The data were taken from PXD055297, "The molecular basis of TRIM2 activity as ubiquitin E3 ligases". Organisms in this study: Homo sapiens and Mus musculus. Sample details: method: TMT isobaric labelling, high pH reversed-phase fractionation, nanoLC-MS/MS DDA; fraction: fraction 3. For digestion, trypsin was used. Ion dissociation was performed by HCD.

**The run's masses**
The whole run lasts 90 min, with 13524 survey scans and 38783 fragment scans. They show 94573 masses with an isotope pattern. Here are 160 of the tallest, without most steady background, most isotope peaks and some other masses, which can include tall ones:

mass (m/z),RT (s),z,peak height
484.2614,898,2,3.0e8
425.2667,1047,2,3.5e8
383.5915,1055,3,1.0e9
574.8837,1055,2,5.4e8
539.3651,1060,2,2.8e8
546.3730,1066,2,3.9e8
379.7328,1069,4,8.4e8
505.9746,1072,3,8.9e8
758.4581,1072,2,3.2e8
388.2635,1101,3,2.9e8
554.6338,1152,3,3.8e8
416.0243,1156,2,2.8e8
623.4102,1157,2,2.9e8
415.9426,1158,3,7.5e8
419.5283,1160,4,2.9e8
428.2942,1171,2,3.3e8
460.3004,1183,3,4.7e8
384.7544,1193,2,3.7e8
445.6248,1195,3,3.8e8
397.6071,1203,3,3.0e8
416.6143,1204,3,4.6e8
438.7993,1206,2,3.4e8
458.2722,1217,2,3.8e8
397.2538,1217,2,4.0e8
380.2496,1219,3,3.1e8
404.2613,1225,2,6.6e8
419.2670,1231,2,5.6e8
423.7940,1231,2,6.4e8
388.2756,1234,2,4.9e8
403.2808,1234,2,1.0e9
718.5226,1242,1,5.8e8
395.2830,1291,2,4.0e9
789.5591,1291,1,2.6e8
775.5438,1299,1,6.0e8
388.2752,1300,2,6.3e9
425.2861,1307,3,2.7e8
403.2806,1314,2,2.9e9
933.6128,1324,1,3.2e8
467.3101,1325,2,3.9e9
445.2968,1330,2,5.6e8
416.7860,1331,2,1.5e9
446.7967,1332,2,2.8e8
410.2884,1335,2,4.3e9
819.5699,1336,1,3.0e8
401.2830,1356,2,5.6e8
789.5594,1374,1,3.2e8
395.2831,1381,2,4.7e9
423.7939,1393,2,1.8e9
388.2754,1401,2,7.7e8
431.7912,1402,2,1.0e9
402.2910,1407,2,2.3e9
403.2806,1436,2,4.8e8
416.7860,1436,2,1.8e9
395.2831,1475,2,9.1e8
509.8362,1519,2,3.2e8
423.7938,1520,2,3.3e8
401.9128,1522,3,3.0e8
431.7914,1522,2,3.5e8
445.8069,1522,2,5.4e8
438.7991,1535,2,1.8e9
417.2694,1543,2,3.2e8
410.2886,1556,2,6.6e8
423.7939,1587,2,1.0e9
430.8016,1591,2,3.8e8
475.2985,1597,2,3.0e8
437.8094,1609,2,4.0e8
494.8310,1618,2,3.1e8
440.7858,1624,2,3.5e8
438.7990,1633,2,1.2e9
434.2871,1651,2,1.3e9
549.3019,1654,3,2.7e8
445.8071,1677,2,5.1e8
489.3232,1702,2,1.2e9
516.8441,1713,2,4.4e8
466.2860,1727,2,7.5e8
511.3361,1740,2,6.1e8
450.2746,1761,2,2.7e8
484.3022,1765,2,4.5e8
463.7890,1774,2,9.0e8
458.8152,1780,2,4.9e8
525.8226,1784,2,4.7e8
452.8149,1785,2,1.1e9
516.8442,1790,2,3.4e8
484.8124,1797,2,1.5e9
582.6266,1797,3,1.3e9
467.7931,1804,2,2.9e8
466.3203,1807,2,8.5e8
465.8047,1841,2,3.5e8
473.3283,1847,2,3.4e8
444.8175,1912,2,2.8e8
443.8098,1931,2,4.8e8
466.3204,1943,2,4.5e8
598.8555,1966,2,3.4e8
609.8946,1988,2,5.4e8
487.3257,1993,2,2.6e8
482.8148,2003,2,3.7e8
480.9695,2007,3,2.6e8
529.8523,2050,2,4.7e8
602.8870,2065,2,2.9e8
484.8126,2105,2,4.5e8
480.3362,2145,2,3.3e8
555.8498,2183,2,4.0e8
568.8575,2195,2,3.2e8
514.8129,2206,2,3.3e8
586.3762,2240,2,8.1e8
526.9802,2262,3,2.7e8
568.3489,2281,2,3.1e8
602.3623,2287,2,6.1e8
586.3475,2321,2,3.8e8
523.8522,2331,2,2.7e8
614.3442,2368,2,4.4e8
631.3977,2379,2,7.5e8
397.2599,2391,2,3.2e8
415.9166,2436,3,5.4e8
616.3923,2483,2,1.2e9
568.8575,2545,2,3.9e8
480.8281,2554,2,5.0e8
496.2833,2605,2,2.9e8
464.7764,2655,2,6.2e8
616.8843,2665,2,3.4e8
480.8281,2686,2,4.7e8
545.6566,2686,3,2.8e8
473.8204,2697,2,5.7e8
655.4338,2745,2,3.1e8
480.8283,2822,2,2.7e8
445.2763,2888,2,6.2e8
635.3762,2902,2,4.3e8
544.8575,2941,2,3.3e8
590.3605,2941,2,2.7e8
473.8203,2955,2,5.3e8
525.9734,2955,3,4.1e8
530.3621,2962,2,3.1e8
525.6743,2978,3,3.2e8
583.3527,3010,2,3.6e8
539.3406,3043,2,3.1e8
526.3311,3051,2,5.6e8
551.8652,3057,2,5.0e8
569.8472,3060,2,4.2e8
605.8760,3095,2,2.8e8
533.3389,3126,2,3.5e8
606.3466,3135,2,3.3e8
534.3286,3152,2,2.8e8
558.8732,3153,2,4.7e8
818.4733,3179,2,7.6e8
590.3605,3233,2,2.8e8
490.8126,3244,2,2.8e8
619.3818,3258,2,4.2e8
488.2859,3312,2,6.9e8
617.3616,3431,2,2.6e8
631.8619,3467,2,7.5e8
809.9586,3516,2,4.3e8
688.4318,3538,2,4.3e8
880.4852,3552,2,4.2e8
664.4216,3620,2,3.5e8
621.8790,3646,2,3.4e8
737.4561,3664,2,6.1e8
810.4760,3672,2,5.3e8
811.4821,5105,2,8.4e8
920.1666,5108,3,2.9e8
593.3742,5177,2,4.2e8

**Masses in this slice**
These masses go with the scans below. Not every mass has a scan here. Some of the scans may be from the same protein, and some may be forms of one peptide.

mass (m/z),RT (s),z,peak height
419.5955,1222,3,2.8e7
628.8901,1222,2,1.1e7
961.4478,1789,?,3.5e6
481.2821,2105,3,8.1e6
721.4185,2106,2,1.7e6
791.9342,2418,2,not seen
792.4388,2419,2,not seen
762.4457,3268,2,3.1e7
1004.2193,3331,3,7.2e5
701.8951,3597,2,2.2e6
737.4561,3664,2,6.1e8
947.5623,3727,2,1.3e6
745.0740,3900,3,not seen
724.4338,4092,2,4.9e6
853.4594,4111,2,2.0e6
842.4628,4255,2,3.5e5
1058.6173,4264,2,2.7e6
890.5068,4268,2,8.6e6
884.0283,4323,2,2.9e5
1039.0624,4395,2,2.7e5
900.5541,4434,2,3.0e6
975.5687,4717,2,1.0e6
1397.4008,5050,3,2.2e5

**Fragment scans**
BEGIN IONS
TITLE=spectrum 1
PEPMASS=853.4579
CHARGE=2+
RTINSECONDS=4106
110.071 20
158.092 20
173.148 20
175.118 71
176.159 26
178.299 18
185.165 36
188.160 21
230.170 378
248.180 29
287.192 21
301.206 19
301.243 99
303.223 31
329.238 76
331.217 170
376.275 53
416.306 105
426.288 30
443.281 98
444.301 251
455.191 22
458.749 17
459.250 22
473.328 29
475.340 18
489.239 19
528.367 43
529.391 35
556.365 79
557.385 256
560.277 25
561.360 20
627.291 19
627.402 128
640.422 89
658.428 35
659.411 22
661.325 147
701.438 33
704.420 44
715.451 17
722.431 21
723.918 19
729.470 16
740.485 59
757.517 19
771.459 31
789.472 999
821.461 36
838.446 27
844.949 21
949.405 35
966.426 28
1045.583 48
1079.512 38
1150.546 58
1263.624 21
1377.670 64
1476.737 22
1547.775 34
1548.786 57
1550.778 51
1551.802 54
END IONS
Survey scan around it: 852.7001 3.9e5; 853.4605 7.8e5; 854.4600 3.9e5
What each peak is: 175.118 = y1, 489.239 = y4, 560.277 = y5, 661.325 = y6, 966.426 = y8, 1079.512 = y9, 1150.546 = y10, 1263.624 = y11, 1377.670 = y12, 329.238 = b1, 443.281 = b2, 556.365 = b3, 627.402 = b4, 740.485 = b5, 1045.583 = b7, 158.092 = y1-NH3, 949.405 = y8-NH3, 301.243 = a1, 528.367 = a3, 844.949 = prec-NH3^2+, 230.170 = intact tag
Peptide call: [+229.1629]-VNLAIW[+3.9949]DTAGQER (probable, 90%)
Protein: Ras-related protein Rab-21 (Rab21, P35282)

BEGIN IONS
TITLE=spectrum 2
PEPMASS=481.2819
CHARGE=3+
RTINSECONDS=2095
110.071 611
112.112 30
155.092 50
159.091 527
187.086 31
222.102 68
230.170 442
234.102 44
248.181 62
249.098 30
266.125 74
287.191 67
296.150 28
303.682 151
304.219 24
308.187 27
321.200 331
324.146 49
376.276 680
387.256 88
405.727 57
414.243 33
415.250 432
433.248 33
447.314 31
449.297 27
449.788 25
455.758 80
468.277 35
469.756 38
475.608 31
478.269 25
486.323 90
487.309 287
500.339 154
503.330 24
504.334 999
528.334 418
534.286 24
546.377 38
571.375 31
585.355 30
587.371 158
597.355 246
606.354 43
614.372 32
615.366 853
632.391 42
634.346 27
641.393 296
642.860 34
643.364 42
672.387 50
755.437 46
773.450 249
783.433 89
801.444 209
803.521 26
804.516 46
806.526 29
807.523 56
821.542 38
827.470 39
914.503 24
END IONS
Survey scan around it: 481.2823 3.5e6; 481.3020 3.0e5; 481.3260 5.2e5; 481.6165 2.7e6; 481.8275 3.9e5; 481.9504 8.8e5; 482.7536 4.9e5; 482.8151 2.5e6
What each peak is: 376.276 = y1, 504.334 = y2, 641.393 = y3, 321.200 = y3^2+, 827.470 = y4, 414.243 = y4^2+, 914.503 = y5, 287.191 = b1, 415.250 = b2, 528.334 = b3, 615.366 = b4, 801.444 = b5, 469.756 = b6^2+, 486.323 = y2-H2O, 487.309 = y2-NH3, 405.727 = y4-NH3^2+, 597.355 = b4-H2O, 783.433 = b5-H2O, 387.256 = a2, 500.339 = a3, 587.371 = a4, 773.450 = a5, 475.608 = prec-NH3^3+, 266.125 = int HQ, 296.150 = int WH-CO, 324.146 = int WH, 110.071 = imm(H), 159.091 = imm(W), 230.170 = intact tag
Peptide call: [+229.1629]-GQLSWHQK[+229.1629] (secure, 99%)
Protein: SWI/SNF-related matrix-associated actin-dependent regulator of chromatin subfamily B member 1 (Smarcb1, Q9Z0H3)

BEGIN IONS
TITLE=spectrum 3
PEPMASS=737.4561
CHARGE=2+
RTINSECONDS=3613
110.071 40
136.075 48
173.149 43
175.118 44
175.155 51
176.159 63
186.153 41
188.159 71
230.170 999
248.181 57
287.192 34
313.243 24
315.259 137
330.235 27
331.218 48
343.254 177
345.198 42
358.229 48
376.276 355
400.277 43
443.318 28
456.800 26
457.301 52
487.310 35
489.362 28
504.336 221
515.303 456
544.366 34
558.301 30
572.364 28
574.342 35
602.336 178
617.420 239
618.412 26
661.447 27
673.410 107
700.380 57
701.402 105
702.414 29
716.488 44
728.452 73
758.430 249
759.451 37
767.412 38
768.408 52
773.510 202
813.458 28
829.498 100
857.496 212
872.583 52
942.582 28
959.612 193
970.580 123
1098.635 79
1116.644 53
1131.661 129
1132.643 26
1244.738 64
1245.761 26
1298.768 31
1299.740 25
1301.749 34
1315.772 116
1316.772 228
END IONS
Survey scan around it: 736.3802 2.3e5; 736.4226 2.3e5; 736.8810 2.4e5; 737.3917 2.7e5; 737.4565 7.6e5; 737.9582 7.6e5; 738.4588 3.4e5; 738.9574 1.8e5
What each peak is: 376.276 = y1, 504.336 = y2, 617.420 = y3, 716.488 = y4, 773.510 = y5, 872.583 = y6, 959.612 = y7, 1131.661 = y9, 343.254 = b1, 400.277 = b2, 515.303 = b3, 602.336 = b4, 701.402 = b5, 758.430 = b6, 857.496 = b7, 970.580 = b8, 1098.635 = b9, 942.582 = y7-NH3, 315.259 = a1, 487.310 = a3, 574.342 = a4, 673.410 = a5, 829.498 = a7, 728.452 = prec-H2O^2+, 230.170 = intact tag
Peptide call: [+229.1629]-LGDSVGVLQK[+229.1629] (secure, 99%)
Protein: Protein phosphatase Slingshot homolog 2 (Ssh2, Q5SW75)

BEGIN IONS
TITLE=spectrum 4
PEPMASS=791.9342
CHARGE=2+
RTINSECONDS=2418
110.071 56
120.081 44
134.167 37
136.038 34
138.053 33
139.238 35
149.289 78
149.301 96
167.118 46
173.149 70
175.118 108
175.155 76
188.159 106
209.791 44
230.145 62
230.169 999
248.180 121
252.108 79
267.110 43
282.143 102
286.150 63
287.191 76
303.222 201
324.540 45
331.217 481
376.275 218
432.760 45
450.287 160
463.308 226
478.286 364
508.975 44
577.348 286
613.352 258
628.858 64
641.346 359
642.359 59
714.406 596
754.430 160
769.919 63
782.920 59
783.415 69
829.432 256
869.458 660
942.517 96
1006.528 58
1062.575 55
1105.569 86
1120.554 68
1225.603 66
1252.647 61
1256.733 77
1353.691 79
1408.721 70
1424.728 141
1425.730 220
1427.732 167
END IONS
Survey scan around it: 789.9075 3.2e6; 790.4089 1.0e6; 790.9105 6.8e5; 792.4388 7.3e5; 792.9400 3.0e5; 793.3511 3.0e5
What each peak is: 376.275 = y1, 463.308 = y2, 577.348 = y3, 714.406 = y4, 829.432 = y5, 942.517 = y6, 1252.647 = y8, 331.217 = b1, 478.286 = b2, 641.346 = b3, 754.430 = b4, 869.458 = b5, 1120.554 = b7, 303.222 = a1, 450.287 = a2, 613.352 = a3, 782.920 = prec-H2O^2+, 783.415 = prec-NH3^2+, 252.108 = int HN, 110.071 = imm(H), 120.081 = imm(F), 230.169 = intact tag
Peptide call: [+229.1629]-TFYIDHNSK[+229.1629] (secure, 99%)
Protein: E3 ubiquitin-protein ligase NEDD4-like (Nedd4l, Q8CFI0)

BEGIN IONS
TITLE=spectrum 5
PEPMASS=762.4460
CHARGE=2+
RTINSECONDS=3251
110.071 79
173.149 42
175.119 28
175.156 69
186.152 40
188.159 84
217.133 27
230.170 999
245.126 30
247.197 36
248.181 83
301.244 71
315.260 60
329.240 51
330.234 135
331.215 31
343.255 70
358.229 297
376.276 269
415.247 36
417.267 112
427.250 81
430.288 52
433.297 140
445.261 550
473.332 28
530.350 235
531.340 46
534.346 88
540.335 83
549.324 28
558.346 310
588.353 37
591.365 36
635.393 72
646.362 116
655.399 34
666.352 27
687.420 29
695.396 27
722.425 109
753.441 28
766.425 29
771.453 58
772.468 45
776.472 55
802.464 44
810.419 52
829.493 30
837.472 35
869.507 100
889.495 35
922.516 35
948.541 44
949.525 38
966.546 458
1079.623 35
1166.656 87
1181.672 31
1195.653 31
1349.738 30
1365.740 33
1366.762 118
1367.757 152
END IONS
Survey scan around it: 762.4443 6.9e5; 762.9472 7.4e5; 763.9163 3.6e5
What each peak is: 376.276 = y1, 433.297 = y2, 534.346 = y3, 635.393 = y4, 722.425 = y5, 966.546 = y7, 1079.623 = y8, 1166.656 = y9, 358.229 = b1, 445.261 = b2, 558.346 = b3, 655.399 = b4, 802.464 = b5, 889.495 = b6, 948.541 = y7-H2O, 949.525 = y7-NH3, 427.250 = b2-H2O, 540.335 = b3-H2O, 330.234 = a1, 417.267 = a2, 530.350 = a3, 753.441 = prec-H2O^2+, 217.133 = int PF-CO, 245.126 = int PF, 230.170 = intact tag
Peptide call: [+229.1629]-QSLPFSTTGK[+229.1629] (secure, 99%)
Protein: Elongator complex protein 1 (Elp1, Q7TT37)

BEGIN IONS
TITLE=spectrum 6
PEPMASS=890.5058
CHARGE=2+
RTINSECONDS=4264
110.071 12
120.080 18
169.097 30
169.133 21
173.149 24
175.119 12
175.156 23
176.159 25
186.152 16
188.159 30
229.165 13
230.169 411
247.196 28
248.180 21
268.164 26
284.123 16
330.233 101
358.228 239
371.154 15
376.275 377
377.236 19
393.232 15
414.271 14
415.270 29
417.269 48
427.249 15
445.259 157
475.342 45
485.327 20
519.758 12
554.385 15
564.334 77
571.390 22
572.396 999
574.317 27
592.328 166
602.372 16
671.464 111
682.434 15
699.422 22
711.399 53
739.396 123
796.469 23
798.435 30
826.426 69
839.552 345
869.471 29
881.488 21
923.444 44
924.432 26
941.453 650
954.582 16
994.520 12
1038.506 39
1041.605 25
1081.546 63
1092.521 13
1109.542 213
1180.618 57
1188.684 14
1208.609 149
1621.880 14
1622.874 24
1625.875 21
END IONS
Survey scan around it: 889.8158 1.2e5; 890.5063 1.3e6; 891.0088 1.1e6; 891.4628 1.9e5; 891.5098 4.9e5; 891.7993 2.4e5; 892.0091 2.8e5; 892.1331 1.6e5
What each peak is: 376.275 = y1, 475.342 = y2, 572.396 = y3, 671.464 = y4, 839.552 = y6, 954.582 = y7, 1041.605 = y8, 1188.684 = y9, 358.228 = b1, 445.259 = b2, 592.328 = b3, 739.396 = b4, 826.426 = b5, 941.453 = b6, 1038.506 = b7, 1109.542 = b8, 1208.609 = b9, 554.385 = y3-H2O, 427.249 = b2-H2O, 574.317 = b3-H2O, 923.444 = b6-H2O, 924.432 = b6-NH3, 1092.521 = b8-NH3, 330.233 = a1, 417.269 = a2, 564.334 = a3, 711.399 = a4, 798.435 = a5, 1081.546 = a8, 1180.618 = a9, 169.097 = int PA, 268.164 = int PAV, 284.123 = int DPA, 371.154 = int SDPA, 120.080 = imm(F), 230.169 = intact tag
Peptide call: [+229.1629]-QSFFSDPAVPVK[+229.1629] (secure, 99%)
Protein: Gamma-aminobutyric acid type B receptor subunit 1 (Gabbr1, Q9WV18)

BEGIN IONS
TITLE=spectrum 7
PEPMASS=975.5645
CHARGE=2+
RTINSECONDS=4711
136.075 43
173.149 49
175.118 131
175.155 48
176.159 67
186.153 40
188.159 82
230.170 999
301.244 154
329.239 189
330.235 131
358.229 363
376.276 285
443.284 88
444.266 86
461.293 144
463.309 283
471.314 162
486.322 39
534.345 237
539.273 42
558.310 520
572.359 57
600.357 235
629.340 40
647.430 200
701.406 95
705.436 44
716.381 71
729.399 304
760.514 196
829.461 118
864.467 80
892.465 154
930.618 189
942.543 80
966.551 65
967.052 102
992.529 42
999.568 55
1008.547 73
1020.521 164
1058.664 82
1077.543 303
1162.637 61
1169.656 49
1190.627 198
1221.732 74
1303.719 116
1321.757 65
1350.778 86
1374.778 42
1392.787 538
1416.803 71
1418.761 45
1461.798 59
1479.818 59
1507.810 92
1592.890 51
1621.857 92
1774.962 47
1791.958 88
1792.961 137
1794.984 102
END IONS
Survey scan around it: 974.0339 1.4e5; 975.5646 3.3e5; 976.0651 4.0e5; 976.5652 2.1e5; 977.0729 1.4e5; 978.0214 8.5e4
What each peak is: 376.276 = y1, 463.309 = y2, 534.345 = y3, 647.430 = y4, 760.514 = y5, 930.618 = y7, 1221.732 = y9, 1350.778 = y10, 1479.818 = y11, 358.229 = b1, 471.314 = b2, 600.357 = b3, 729.399 = b4, 892.465 = b5, 1020.521 = b6, 1077.543 = b7, 1190.627 = b8, 1303.719 = b9, 1416.803 = b10, 330.235 = a1, 572.359 = a3, 701.406 = a4, 864.467 = a5, 992.529 = a6, 1162.637 = a8, 967.052 = prec-NH3^2+, 136.075 = imm(Y), 230.170 = intact tag
Peptide call: [+229.1629]-QLEEYQGILLASK[+229.1629] (probable, 90%)
Protein: Protein phosphatase Slingshot homolog 2 (Ssh2, Q5SW75)

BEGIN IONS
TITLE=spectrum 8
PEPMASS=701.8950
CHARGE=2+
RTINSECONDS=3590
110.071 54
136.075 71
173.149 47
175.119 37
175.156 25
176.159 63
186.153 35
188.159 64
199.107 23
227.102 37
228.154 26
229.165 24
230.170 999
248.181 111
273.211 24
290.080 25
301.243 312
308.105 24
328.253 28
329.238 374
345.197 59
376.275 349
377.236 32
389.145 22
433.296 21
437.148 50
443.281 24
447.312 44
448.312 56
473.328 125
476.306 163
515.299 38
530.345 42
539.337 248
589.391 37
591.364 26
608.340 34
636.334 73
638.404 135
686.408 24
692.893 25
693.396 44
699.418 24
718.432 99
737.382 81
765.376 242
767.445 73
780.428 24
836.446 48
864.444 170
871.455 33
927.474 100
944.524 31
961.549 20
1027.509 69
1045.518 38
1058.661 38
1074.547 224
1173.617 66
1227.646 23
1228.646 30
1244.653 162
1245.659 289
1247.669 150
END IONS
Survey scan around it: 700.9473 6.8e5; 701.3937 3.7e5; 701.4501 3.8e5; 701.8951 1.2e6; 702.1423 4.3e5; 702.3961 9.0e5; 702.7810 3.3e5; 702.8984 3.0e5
What each peak is: 376.275 = y1, 539.337 = y2, 638.404 = y3, 767.445 = y4, 927.474 = y5, 1074.547 = y6, 329.238 = b1, 476.306 = b2, 636.334 = b3, 765.376 = b4, 864.444 = b5, 1027.509 = b6, 301.243 = a1, 448.312 = a2, 608.340 = a3, 737.382 = a4, 836.446 = a5, 692.893 = prec-H2O^2+, 290.080 = int C[+57.0215]E, 308.105 = int FC[+57.0215], 389.145 = int C[+57.0215]EV, 437.148 = int FC[+57.0215]E, 136.075 = imm(Y), 230.170 = intact tag
Peptide call: [+229.1629]-VFC[+57.0215]EVYK[+229.1629] (secure, 99%)
Protein: Gamma-aminobutyric acid type B receptor subunit 1 (Gabbr1, Q9WV18)

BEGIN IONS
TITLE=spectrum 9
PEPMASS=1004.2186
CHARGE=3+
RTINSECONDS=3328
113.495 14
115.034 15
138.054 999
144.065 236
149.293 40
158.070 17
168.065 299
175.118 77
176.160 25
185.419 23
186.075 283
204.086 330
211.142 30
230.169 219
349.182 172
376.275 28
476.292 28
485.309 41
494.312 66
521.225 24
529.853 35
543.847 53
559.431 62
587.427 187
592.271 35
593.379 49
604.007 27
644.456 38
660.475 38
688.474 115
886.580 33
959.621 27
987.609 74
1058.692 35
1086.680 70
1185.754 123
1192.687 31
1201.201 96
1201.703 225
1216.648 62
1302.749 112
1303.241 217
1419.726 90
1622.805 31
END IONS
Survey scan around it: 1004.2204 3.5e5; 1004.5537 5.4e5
What each peak is: 175.118 = y1, 349.182 = y3, 521.225 = y5, 592.271 = y6, 1216.648 = y12, 587.427 = b1, 688.474 = b2, 886.580 = b4, 987.609 = b5, 494.312 = b5^2+, 1086.680 = b6, 543.847 = b6^2+, 1185.754 = b7, 593.379 = b7^2+, 485.309 = b5-H2O^2+, 559.431 = a1, 660.475 = a2, 959.621 = a5, 1058.692 = a6, 138.054 = HexNAc fragment, 144.065 = HexNAc fragment, 168.065 = HexNAc-2H2O, 186.075 = HexNAc-H2O, 204.086 = HexNAc, 1201.201 = Y0^2+, 1302.749 = Y1^2+, 211.142 = int PL, 230.169 = intact tag, 1201.703 = Y0^2+ iso1, 1303.241 = Y1^2+ iso1
Peptide call: [+229.1629]-K[+229.1629]TPTTVVPLISTIAGDSSR and O-linked sugar of composition HexNAc3 (+609.238 Da), position not fixed by the fragments (probable, 90%)
Protein: Vascular endothelial zinc finger 1 (Vezf1, Q9Z162)

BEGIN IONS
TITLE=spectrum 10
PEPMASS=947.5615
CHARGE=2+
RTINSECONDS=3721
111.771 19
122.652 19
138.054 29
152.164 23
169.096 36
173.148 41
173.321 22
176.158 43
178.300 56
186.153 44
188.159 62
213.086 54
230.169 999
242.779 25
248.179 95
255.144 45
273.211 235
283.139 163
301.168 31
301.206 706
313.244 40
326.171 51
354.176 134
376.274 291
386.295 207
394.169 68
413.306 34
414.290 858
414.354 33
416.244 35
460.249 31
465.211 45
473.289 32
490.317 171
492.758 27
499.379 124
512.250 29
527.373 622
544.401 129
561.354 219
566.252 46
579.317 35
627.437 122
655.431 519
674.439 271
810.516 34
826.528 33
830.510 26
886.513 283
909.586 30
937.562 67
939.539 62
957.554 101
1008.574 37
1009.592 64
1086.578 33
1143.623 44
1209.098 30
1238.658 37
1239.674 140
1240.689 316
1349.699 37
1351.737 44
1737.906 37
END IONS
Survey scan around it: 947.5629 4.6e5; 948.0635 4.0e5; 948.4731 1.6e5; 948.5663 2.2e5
What each peak is: 376.274 = y1, 490.317 = y2, 561.354 = y3, 674.439 = y4, 886.513 = y6, 957.554 = y7, 1239.674 = y10, 301.206 = b1, 414.290 = b2, 527.373 = b3, 655.431 = b4, 937.562 = b7, 473.289 = y2-NH3, 939.539 = y7-H2O, 273.211 = a1, 386.295 = a2, 499.379 = a3, 627.437 = a4, 169.096 = int AP, 213.086 = int PD, 283.139 = int QPG, 326.171 = int PDI, 354.176 = int PGQA, 566.252 = int PGQAPD, 230.169 = intact tag
Peptide call: [+229.1629]-ALLQPGQAPDIANK[+229.1629] (secure, 99%)
Protein: Protein phosphatase Slingshot homolog 2 (Ssh2, Q5SW75)

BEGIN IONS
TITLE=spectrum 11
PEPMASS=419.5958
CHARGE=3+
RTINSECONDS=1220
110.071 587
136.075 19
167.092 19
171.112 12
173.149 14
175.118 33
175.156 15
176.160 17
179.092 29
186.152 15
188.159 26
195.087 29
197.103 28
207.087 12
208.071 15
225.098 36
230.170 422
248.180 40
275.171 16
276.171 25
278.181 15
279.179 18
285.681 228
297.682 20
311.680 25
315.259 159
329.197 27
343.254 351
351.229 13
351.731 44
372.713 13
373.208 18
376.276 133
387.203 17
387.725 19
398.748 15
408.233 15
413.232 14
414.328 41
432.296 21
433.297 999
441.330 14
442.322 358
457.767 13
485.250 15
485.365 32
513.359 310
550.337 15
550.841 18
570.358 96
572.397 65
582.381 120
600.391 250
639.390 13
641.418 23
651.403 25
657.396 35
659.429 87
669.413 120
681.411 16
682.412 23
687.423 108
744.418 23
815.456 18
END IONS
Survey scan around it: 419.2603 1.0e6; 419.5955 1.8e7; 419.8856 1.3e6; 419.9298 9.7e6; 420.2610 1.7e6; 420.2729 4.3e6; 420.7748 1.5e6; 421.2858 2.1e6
What each peak is: 376.276 = y1, 433.297 = y2, 570.358 = y3, 285.681 = y3^2+, 329.197 = y4^2+, 744.418 = y5, 372.713 = y5^2+, 815.456 = y6, 408.233 = y6^2+, 457.767 = y7^2+, 343.254 = b1, 442.322 = b2, 513.359 = b3, 600.391 = b4, 687.423 = b5, 582.381 = b4-H2O, 669.413 = b5-H2O, 315.259 = a1, 414.328 = a2, 485.365 = a3, 572.397 = a4, 659.429 = a5, 167.092 = int HG-CO, 171.112 = int VA, 195.087 = int HG, 197.103 = int SH-CO, 207.087 = int SH-H2O, 225.098 = int SH, 110.071 = imm(H), 230.170 = intact tag
Peptide call: [+229.1629]-IVASSHGK[+229.1629] (secure, 99%)
Protein: SWI/SNF-related matrix-associated actin-dependent regulator of chromatin subfamily B member 1 (Smarcb1, Q9Z0H3)

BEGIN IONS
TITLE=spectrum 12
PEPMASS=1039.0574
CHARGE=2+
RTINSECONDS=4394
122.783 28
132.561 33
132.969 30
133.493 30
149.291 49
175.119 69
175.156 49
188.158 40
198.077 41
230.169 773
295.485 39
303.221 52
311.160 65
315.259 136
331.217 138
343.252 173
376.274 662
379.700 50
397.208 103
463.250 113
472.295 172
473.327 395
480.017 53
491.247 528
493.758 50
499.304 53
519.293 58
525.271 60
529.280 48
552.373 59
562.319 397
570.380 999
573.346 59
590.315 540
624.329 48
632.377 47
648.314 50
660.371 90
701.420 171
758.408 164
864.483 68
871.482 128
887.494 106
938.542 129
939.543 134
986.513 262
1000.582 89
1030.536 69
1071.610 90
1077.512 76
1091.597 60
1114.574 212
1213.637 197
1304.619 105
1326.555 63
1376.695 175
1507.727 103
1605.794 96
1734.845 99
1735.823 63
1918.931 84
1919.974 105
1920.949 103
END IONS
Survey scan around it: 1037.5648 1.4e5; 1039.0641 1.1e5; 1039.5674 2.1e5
What each peak is: 376.274 = y1, 473.327 = y2, 570.380 = y3, 701.420 = y4, 864.483 = y5, 331.217 = b1, 491.247 = b2, 590.315 = b3, 758.408 = b5, 871.482 = b6, 986.513 = b7, 1114.574 = b9, 1213.637 = b10, 1376.695 = b11, 552.373 = y3-H2O, 303.221 = a1, 463.250 = a2, 562.319 = a3, 397.208 = int PALD, 230.169 = intact tag
Peptide call: [+229.1629]-TC[+57.0215]VPALDAGVYMPPK[+229.1629] (probable, 90%)
Protein: Elongator complex protein 1 (Elp1, Q7TT37)

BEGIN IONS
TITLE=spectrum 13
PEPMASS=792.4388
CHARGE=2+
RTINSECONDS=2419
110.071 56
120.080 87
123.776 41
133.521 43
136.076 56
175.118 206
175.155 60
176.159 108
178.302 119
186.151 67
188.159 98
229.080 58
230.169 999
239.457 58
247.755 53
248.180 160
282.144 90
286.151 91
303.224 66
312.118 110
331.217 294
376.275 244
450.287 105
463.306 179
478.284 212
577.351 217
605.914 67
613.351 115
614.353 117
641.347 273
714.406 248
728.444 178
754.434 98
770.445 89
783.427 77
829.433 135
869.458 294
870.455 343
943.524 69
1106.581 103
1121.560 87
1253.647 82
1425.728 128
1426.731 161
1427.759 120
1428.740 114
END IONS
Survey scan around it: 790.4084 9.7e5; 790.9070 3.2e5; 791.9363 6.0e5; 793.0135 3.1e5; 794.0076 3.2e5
What each peak is: 376.275 = y1, 463.306 = y2, 577.351 = y3, 714.406 = y4, 829.433 = y5, 331.217 = b1, 478.284 = b2, 641.347 = b3, 754.434 = b4, 869.458 = b5, 303.224 = a1, 450.287 = a2, 613.351 = a3, 783.427 = prec-NH3^2+, 110.071 = imm(H), 120.080 = imm(F), 136.076 = imm(Y), 230.169 = intact tag, 614.353 = a3 iso1, 870.455 = b5 iso1
Peptide call: [+229.1629]-TFYIDHNSK[+229.1629] selected as M+1 (secure, 99%)
Protein: E3 ubiquitin-protein ligase NEDD4-like (Nedd4l, Q8CFI0)

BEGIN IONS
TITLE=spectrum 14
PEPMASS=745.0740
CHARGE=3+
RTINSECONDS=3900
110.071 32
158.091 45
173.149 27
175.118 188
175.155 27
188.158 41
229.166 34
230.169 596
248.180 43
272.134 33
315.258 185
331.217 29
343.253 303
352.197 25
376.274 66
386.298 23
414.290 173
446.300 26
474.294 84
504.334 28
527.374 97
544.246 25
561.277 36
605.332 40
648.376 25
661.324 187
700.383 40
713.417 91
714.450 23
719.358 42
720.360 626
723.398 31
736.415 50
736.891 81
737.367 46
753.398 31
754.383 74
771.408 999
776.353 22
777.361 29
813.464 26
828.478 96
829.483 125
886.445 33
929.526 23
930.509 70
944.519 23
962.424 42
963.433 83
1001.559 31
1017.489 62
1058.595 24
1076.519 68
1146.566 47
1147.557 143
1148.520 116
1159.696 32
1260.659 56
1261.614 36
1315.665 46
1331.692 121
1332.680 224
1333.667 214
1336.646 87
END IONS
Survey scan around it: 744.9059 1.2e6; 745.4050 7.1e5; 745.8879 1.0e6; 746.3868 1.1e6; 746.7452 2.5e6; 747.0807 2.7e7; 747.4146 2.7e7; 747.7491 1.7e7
What each peak is: no assignments
Peptide call: no peptide assigned

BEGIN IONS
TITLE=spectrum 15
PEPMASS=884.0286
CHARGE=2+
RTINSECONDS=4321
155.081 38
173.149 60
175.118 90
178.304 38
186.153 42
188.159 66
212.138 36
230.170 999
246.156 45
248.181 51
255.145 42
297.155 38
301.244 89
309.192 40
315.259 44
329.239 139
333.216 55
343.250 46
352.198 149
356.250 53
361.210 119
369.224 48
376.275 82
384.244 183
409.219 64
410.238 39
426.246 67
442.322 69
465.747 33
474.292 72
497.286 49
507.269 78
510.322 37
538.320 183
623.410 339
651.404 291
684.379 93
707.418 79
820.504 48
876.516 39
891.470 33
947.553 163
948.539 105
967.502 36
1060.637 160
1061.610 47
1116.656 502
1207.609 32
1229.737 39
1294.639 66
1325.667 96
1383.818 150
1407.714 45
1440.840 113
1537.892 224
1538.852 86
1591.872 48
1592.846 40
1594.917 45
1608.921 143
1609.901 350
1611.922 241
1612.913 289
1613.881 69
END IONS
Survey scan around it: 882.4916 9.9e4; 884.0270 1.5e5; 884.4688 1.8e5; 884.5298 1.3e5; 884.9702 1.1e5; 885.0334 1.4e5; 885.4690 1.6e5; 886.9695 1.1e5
What each peak is: 175.118 = y1, 369.224 = y3, 426.246 = y4, 497.286 = y5, 707.418 = y7, 820.504 = y8, 1116.656 = y12, 1229.737 = y13, 1383.818 = y15, 1440.840 = y16, 384.244 = b2, 538.320 = b4, 651.404 = b5, 876.516 = b8, 947.553 = b9, 1060.637 = b10, 255.145 = y2-NH3, 352.198 = y3-NH3, 409.219 = y4-NH3, 356.250 = a2, 510.322 = a4, 623.410 = a5, 297.155 = int PAGA, 410.238 = int PAGAL, 230.170 = intact tag
Peptide call: [+229.1629]-PGPGLPAGALPLAGPPR (secure, 99%)
Protein: Latent-transforming growth factor beta-binding protein 1 (Ltbp1, Q8CG19)

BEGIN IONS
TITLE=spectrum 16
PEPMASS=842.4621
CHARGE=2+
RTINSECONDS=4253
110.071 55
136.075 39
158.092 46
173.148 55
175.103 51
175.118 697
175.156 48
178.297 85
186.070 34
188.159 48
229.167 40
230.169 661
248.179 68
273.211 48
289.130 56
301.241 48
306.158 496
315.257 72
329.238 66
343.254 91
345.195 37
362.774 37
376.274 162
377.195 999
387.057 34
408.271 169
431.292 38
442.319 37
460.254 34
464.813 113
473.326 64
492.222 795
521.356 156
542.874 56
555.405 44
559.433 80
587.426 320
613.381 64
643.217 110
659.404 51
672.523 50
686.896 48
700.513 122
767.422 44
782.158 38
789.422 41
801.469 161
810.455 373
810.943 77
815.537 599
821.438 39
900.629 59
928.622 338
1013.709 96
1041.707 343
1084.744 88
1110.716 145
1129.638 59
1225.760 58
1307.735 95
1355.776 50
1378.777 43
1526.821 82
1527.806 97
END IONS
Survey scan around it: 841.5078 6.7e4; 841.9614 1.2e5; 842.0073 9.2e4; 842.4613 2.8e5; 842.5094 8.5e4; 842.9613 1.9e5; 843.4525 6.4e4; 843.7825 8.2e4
What each peak is: 175.118 = y1, 306.158 = y2, 377.195 = y3, 492.222 = y4, 643.217 = y5, 587.426 = b1, 700.513 = b2, 815.537 = b3, 928.622 = b4, 1041.707 = b5, 521.356 = b5^2+, 1307.735 = b7, 158.092 = y1-NH3, 289.130 = y2-NH3, 559.433 = a1, 672.523 = a2, 900.629 = a4, 1013.709 = a5, 230.169 = intact tag
Peptide call: [+229.1629]-K[+229.1629]LDLIC[+47.9847]DAMR (probable, 90%)
Protein: Elongator complex protein 1 (Elp1, Q7TT37)

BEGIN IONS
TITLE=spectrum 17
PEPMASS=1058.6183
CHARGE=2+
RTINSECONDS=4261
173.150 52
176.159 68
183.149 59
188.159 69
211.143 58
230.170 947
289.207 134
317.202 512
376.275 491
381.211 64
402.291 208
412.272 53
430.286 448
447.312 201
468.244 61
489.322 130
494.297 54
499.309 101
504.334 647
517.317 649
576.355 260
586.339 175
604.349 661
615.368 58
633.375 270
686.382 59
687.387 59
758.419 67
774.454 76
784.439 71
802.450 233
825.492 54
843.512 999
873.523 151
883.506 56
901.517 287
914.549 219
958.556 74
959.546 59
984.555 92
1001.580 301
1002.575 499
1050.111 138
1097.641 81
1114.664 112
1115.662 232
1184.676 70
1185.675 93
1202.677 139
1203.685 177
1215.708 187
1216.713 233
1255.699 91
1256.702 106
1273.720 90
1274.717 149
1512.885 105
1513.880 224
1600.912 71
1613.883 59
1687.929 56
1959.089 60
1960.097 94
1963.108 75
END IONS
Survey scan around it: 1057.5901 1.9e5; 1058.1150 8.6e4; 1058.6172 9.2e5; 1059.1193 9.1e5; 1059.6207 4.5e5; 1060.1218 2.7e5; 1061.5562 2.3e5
What each peak is: 376.275 = y1, 447.312 = y2, 504.334 = y3, 633.375 = y4, 843.512 = y6, 914.549 = y7, 1001.580 = y8, 1114.664 = y9, 1215.708 = y10, 1512.885 = y13, 317.202 = b1, 430.286 = b2, 517.317 = b3, 604.349 = b4, 802.450 = b6, 901.517 = b7, 1202.677 = b10, 1273.720 = b11, 615.368 = y4-H2O, 412.272 = b2-H2O, 499.309 = b3-H2O, 586.339 = b4-H2O, 784.439 = b6-H2O, 883.506 = b7-H2O, 984.555 = b8-H2O, 1097.641 = b9-H2O, 1184.676 = b10-H2O, 1255.699 = b11-H2O, 289.207 = a1, 402.291 = a2, 489.322 = a3, 576.355 = a4, 774.454 = a6, 873.523 = a7, 1050.111 = prec-NH3^2+, 183.149 = int PL-CO, 211.143 = int PL, 468.244 = int PLEGA, 230.170 = intact tag, 1185.675 = b10-H2O iso1, 1203.685 = b10 iso1, 1216.713 = y10 iso1, 1256.702 = b11-H2O iso1
Peptide call: [+229.1629]-SLSSPTVTLSAPLEGAK[+229.1629] (secure, 99%)
Protein: E3 ubiquitin-protein ligase NEDD4-like (Nedd4l, Q8CFI0)

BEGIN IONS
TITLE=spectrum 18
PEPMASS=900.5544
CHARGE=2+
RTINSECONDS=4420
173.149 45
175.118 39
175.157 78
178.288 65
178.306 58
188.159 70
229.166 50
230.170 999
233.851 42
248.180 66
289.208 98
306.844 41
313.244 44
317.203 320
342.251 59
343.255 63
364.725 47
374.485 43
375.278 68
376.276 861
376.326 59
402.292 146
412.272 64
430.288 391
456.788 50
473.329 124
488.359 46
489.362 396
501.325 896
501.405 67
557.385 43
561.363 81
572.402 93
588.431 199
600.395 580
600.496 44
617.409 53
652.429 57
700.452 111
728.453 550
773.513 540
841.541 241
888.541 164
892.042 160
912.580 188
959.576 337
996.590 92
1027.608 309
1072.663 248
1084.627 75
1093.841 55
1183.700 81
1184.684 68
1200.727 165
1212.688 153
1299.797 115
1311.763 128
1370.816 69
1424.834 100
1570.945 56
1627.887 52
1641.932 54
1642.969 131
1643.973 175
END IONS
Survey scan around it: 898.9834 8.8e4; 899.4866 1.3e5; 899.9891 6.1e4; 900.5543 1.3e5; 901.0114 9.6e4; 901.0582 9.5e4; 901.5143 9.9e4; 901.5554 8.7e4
What each peak is: 376.276 = y1, 489.362 = y2, 588.431 = y3, 773.513 = y5, 888.541 = y6, 959.576 = y7, 1072.663 = y8, 1200.727 = y9, 1299.797 = y10, 1370.816 = y11, 317.203 = b1, 430.288 = b2, 501.325 = b3, 600.395 = b4, 728.453 = b5, 841.541 = b6, 912.580 = b7, 1027.608 = b8, 1084.627 = b9, 1212.688 = b10, 1311.763 = b11, 1424.834 = b12, 1183.700 = y9-NH3, 412.272 = b2-H2O, 289.208 = a1, 402.292 = a2, 473.329 = a3, 572.402 = a4, 1184.684 = a10, 892.042 = prec-NH3^2+, 230.170 = intact tag
Peptide call: [+229.1629]-SLAVQLADGQVLK[+229.1629] (secure, 99%)
Protein: Elongator complex protein 1 (Elp1, Q7TT37)

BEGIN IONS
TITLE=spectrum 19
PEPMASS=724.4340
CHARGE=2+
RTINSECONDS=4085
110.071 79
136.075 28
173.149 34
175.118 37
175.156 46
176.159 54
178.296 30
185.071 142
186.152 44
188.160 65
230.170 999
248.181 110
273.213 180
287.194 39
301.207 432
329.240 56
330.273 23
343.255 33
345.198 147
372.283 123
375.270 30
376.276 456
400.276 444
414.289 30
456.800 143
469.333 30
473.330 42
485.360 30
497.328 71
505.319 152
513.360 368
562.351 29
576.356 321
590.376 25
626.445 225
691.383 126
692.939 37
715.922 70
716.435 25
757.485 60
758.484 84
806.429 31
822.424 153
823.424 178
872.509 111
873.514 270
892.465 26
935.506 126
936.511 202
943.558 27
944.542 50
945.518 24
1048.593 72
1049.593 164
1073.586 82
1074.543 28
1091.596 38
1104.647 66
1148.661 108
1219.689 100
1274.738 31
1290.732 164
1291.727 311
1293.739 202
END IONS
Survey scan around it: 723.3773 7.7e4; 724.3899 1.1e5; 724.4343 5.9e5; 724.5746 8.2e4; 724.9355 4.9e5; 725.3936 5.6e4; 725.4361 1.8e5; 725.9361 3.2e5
What each peak is: 376.276 = y1, 505.319 = y2, 576.356 = y3, 691.383 = y4, 822.424 = y5, 935.506 = y6, 1048.593 = y7, 301.207 = b1, 400.276 = b2, 513.360 = b3, 626.445 = b4, 757.485 = b5, 872.509 = b6, 273.213 = a1, 372.283 = a2, 715.922 = prec-NH3^2+, 230.170 = intact tag
Peptide call: [+229.1629]-AVLLMDAEK[+229.1629] (secure, 99%)
Protein: E3 ubiquitin-protein ligase NEDD4-like (Nedd4l, Q8CFI0)

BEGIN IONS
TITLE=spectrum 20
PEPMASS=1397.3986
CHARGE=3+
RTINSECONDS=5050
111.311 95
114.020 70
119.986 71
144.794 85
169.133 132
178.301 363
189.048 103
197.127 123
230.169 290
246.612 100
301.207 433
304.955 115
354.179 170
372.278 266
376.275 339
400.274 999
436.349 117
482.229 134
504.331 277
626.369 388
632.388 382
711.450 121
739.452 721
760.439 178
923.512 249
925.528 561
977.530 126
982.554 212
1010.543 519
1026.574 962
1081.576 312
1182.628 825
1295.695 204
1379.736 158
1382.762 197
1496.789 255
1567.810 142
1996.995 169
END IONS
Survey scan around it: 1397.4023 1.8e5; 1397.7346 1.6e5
What each peak is: 376.275 = y1, 504.331 = y2, 632.388 = y3, 760.439 = y4, 923.512 = y5, 1010.543 = y6, 1081.576 = y7, 1182.628 = y8, 1295.695 = y9, 1382.762 = y10, 1496.789 = y11, 1567.810 = y12, 1996.995 = y17, 301.207 = b1, 400.274 = b2, 626.369 = b4, 739.452 = b5, 925.528 = b6, 1026.574 = b7, 1379.736 = b11, 372.278 = a2, 169.133 = int VP-CO, 197.127 = int VP, 482.229 = int PAGQQ, 230.169 = intact tag
Peptide call: [+229.1629]-AVPEIWTPAGQQSSTTPVLGPSSTANSITASYQQQK[+229.1629] selected as M+1 (probable, 95%)
Protein: Elongator complex protein 1 (Elp1, Q7TT37)

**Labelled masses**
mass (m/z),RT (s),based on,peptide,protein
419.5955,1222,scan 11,[+229.1629]-IVASSHGK[+229.1629],Smarcb1
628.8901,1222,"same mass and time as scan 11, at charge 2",[+229.1629]-IVASSHGK[+229.1629],Smarcb1
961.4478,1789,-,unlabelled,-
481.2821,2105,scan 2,[+229.1629]-GQLSWHQK[+229.1629],Smarcb1
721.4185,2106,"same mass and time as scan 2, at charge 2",[+229.1629]-GQLSWHQK[+229.1629],Smarcb1
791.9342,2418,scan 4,[+229.1629]-TFYIDHNSK[+229.1629],Nedd4l
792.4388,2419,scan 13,[+229.1629]-TFYIDHNSK[+229.1629] selected as M+1,Nedd4l
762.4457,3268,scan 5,[+229.1629]-QSLPFSTTGK[+229.1629],Elp1
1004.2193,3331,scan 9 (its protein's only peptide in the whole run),"[+229.1629]-K[+229.1629]TPTTVVPLISTIAGDSSR and O-linked sugar of composition HexNAc3 (+609.238 Da), position not fixed by the fragments",Vezf1 (rests on one peptide)
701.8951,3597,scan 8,[+229.1629]-VFC[+57.0215]EVYK[+229.1629],Gabbr1
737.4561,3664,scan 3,[+229.1629]-LGDSVGVLQK[+229.1629],Ssh2
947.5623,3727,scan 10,[+229.1629]-ALLQPGQAPDIANK[+229.1629],Ssh2
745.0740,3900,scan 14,unlabelled,-
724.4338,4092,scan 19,[+229.1629]-AVLLMDAEK[+229.1629],Nedd4l
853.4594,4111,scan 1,[+229.1629]-VNLAIW[+3.9949]DTAGQER,Rab21
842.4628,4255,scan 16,[+229.1629]-K[+229.1629]LDLIC[+47.9847]DAMR,Elp1
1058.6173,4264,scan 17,[+229.1629]-SLSSPTVTLSAPLEGAK[+229.1629],Nedd4l
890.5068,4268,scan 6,[+229.1629]-QSFFSDPAVPVK[+229.1629],Gabbr1
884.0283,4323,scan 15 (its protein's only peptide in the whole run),[+229.1629]-PGPGLPAGALPLAGPPR,Ltbp1 (rests on one peptide)
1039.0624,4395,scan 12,[+229.1629]-TC[+57.0215]VPALDAGVYMPPK[+229.1629],Elp1
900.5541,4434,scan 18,[+229.1629]-SLAVQLADGQVLK[+229.1629],Elp1
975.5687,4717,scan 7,[+229.1629]-QLEEYQGILLASK[+229.1629],Ssh2
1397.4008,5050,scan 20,[+229.1629]-AVPEIWTPAGQQSSTTPVLGPSSTANSITASYQQQK[+229.1629] selected as M+1,Elp1

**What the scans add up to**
- Scans 2 and 11: 2 peptides of SWI/SNF-related matrix-associated actin-dependent regulator of chromatin subfamily B member 1 (Smarcb1, Q9Z0H3). These scans cover residues 63-70 and 317-324 of its 385 residues.
- Scans 3, 7 and 10: 3 peptides of Protein phosphatase Slingshot homolog 2 (Ssh2, Q5SW75). These scans cover residues 438-450, 575-588 and 1192-1201 of its 1423 residues.
- Scans 4, 13, 17 and 19: 3 peptides of E3 ubiquitin-protein ligase NEDD4-like (Nedd4l, Q8CFI0). These scans cover residues 475-491, 593-601 and 915-923 of its 1004 residues.
- Scans 5, 12, 16, 18 and 20: 5 peptides of Elongator complex protein 1 (Elp1, Q7TT37). These scans cover residues 334-343, 569-581, 816-825 and 1270-1320 of its 1333 residues.
- Scans 6 and 8: 2 peptides of Gamma-aminobutyric acid type B receptor subunit 1 (Gabbr1, Q9WV18). These scans cover residues 340-351 and 373-379 of its 960 residues.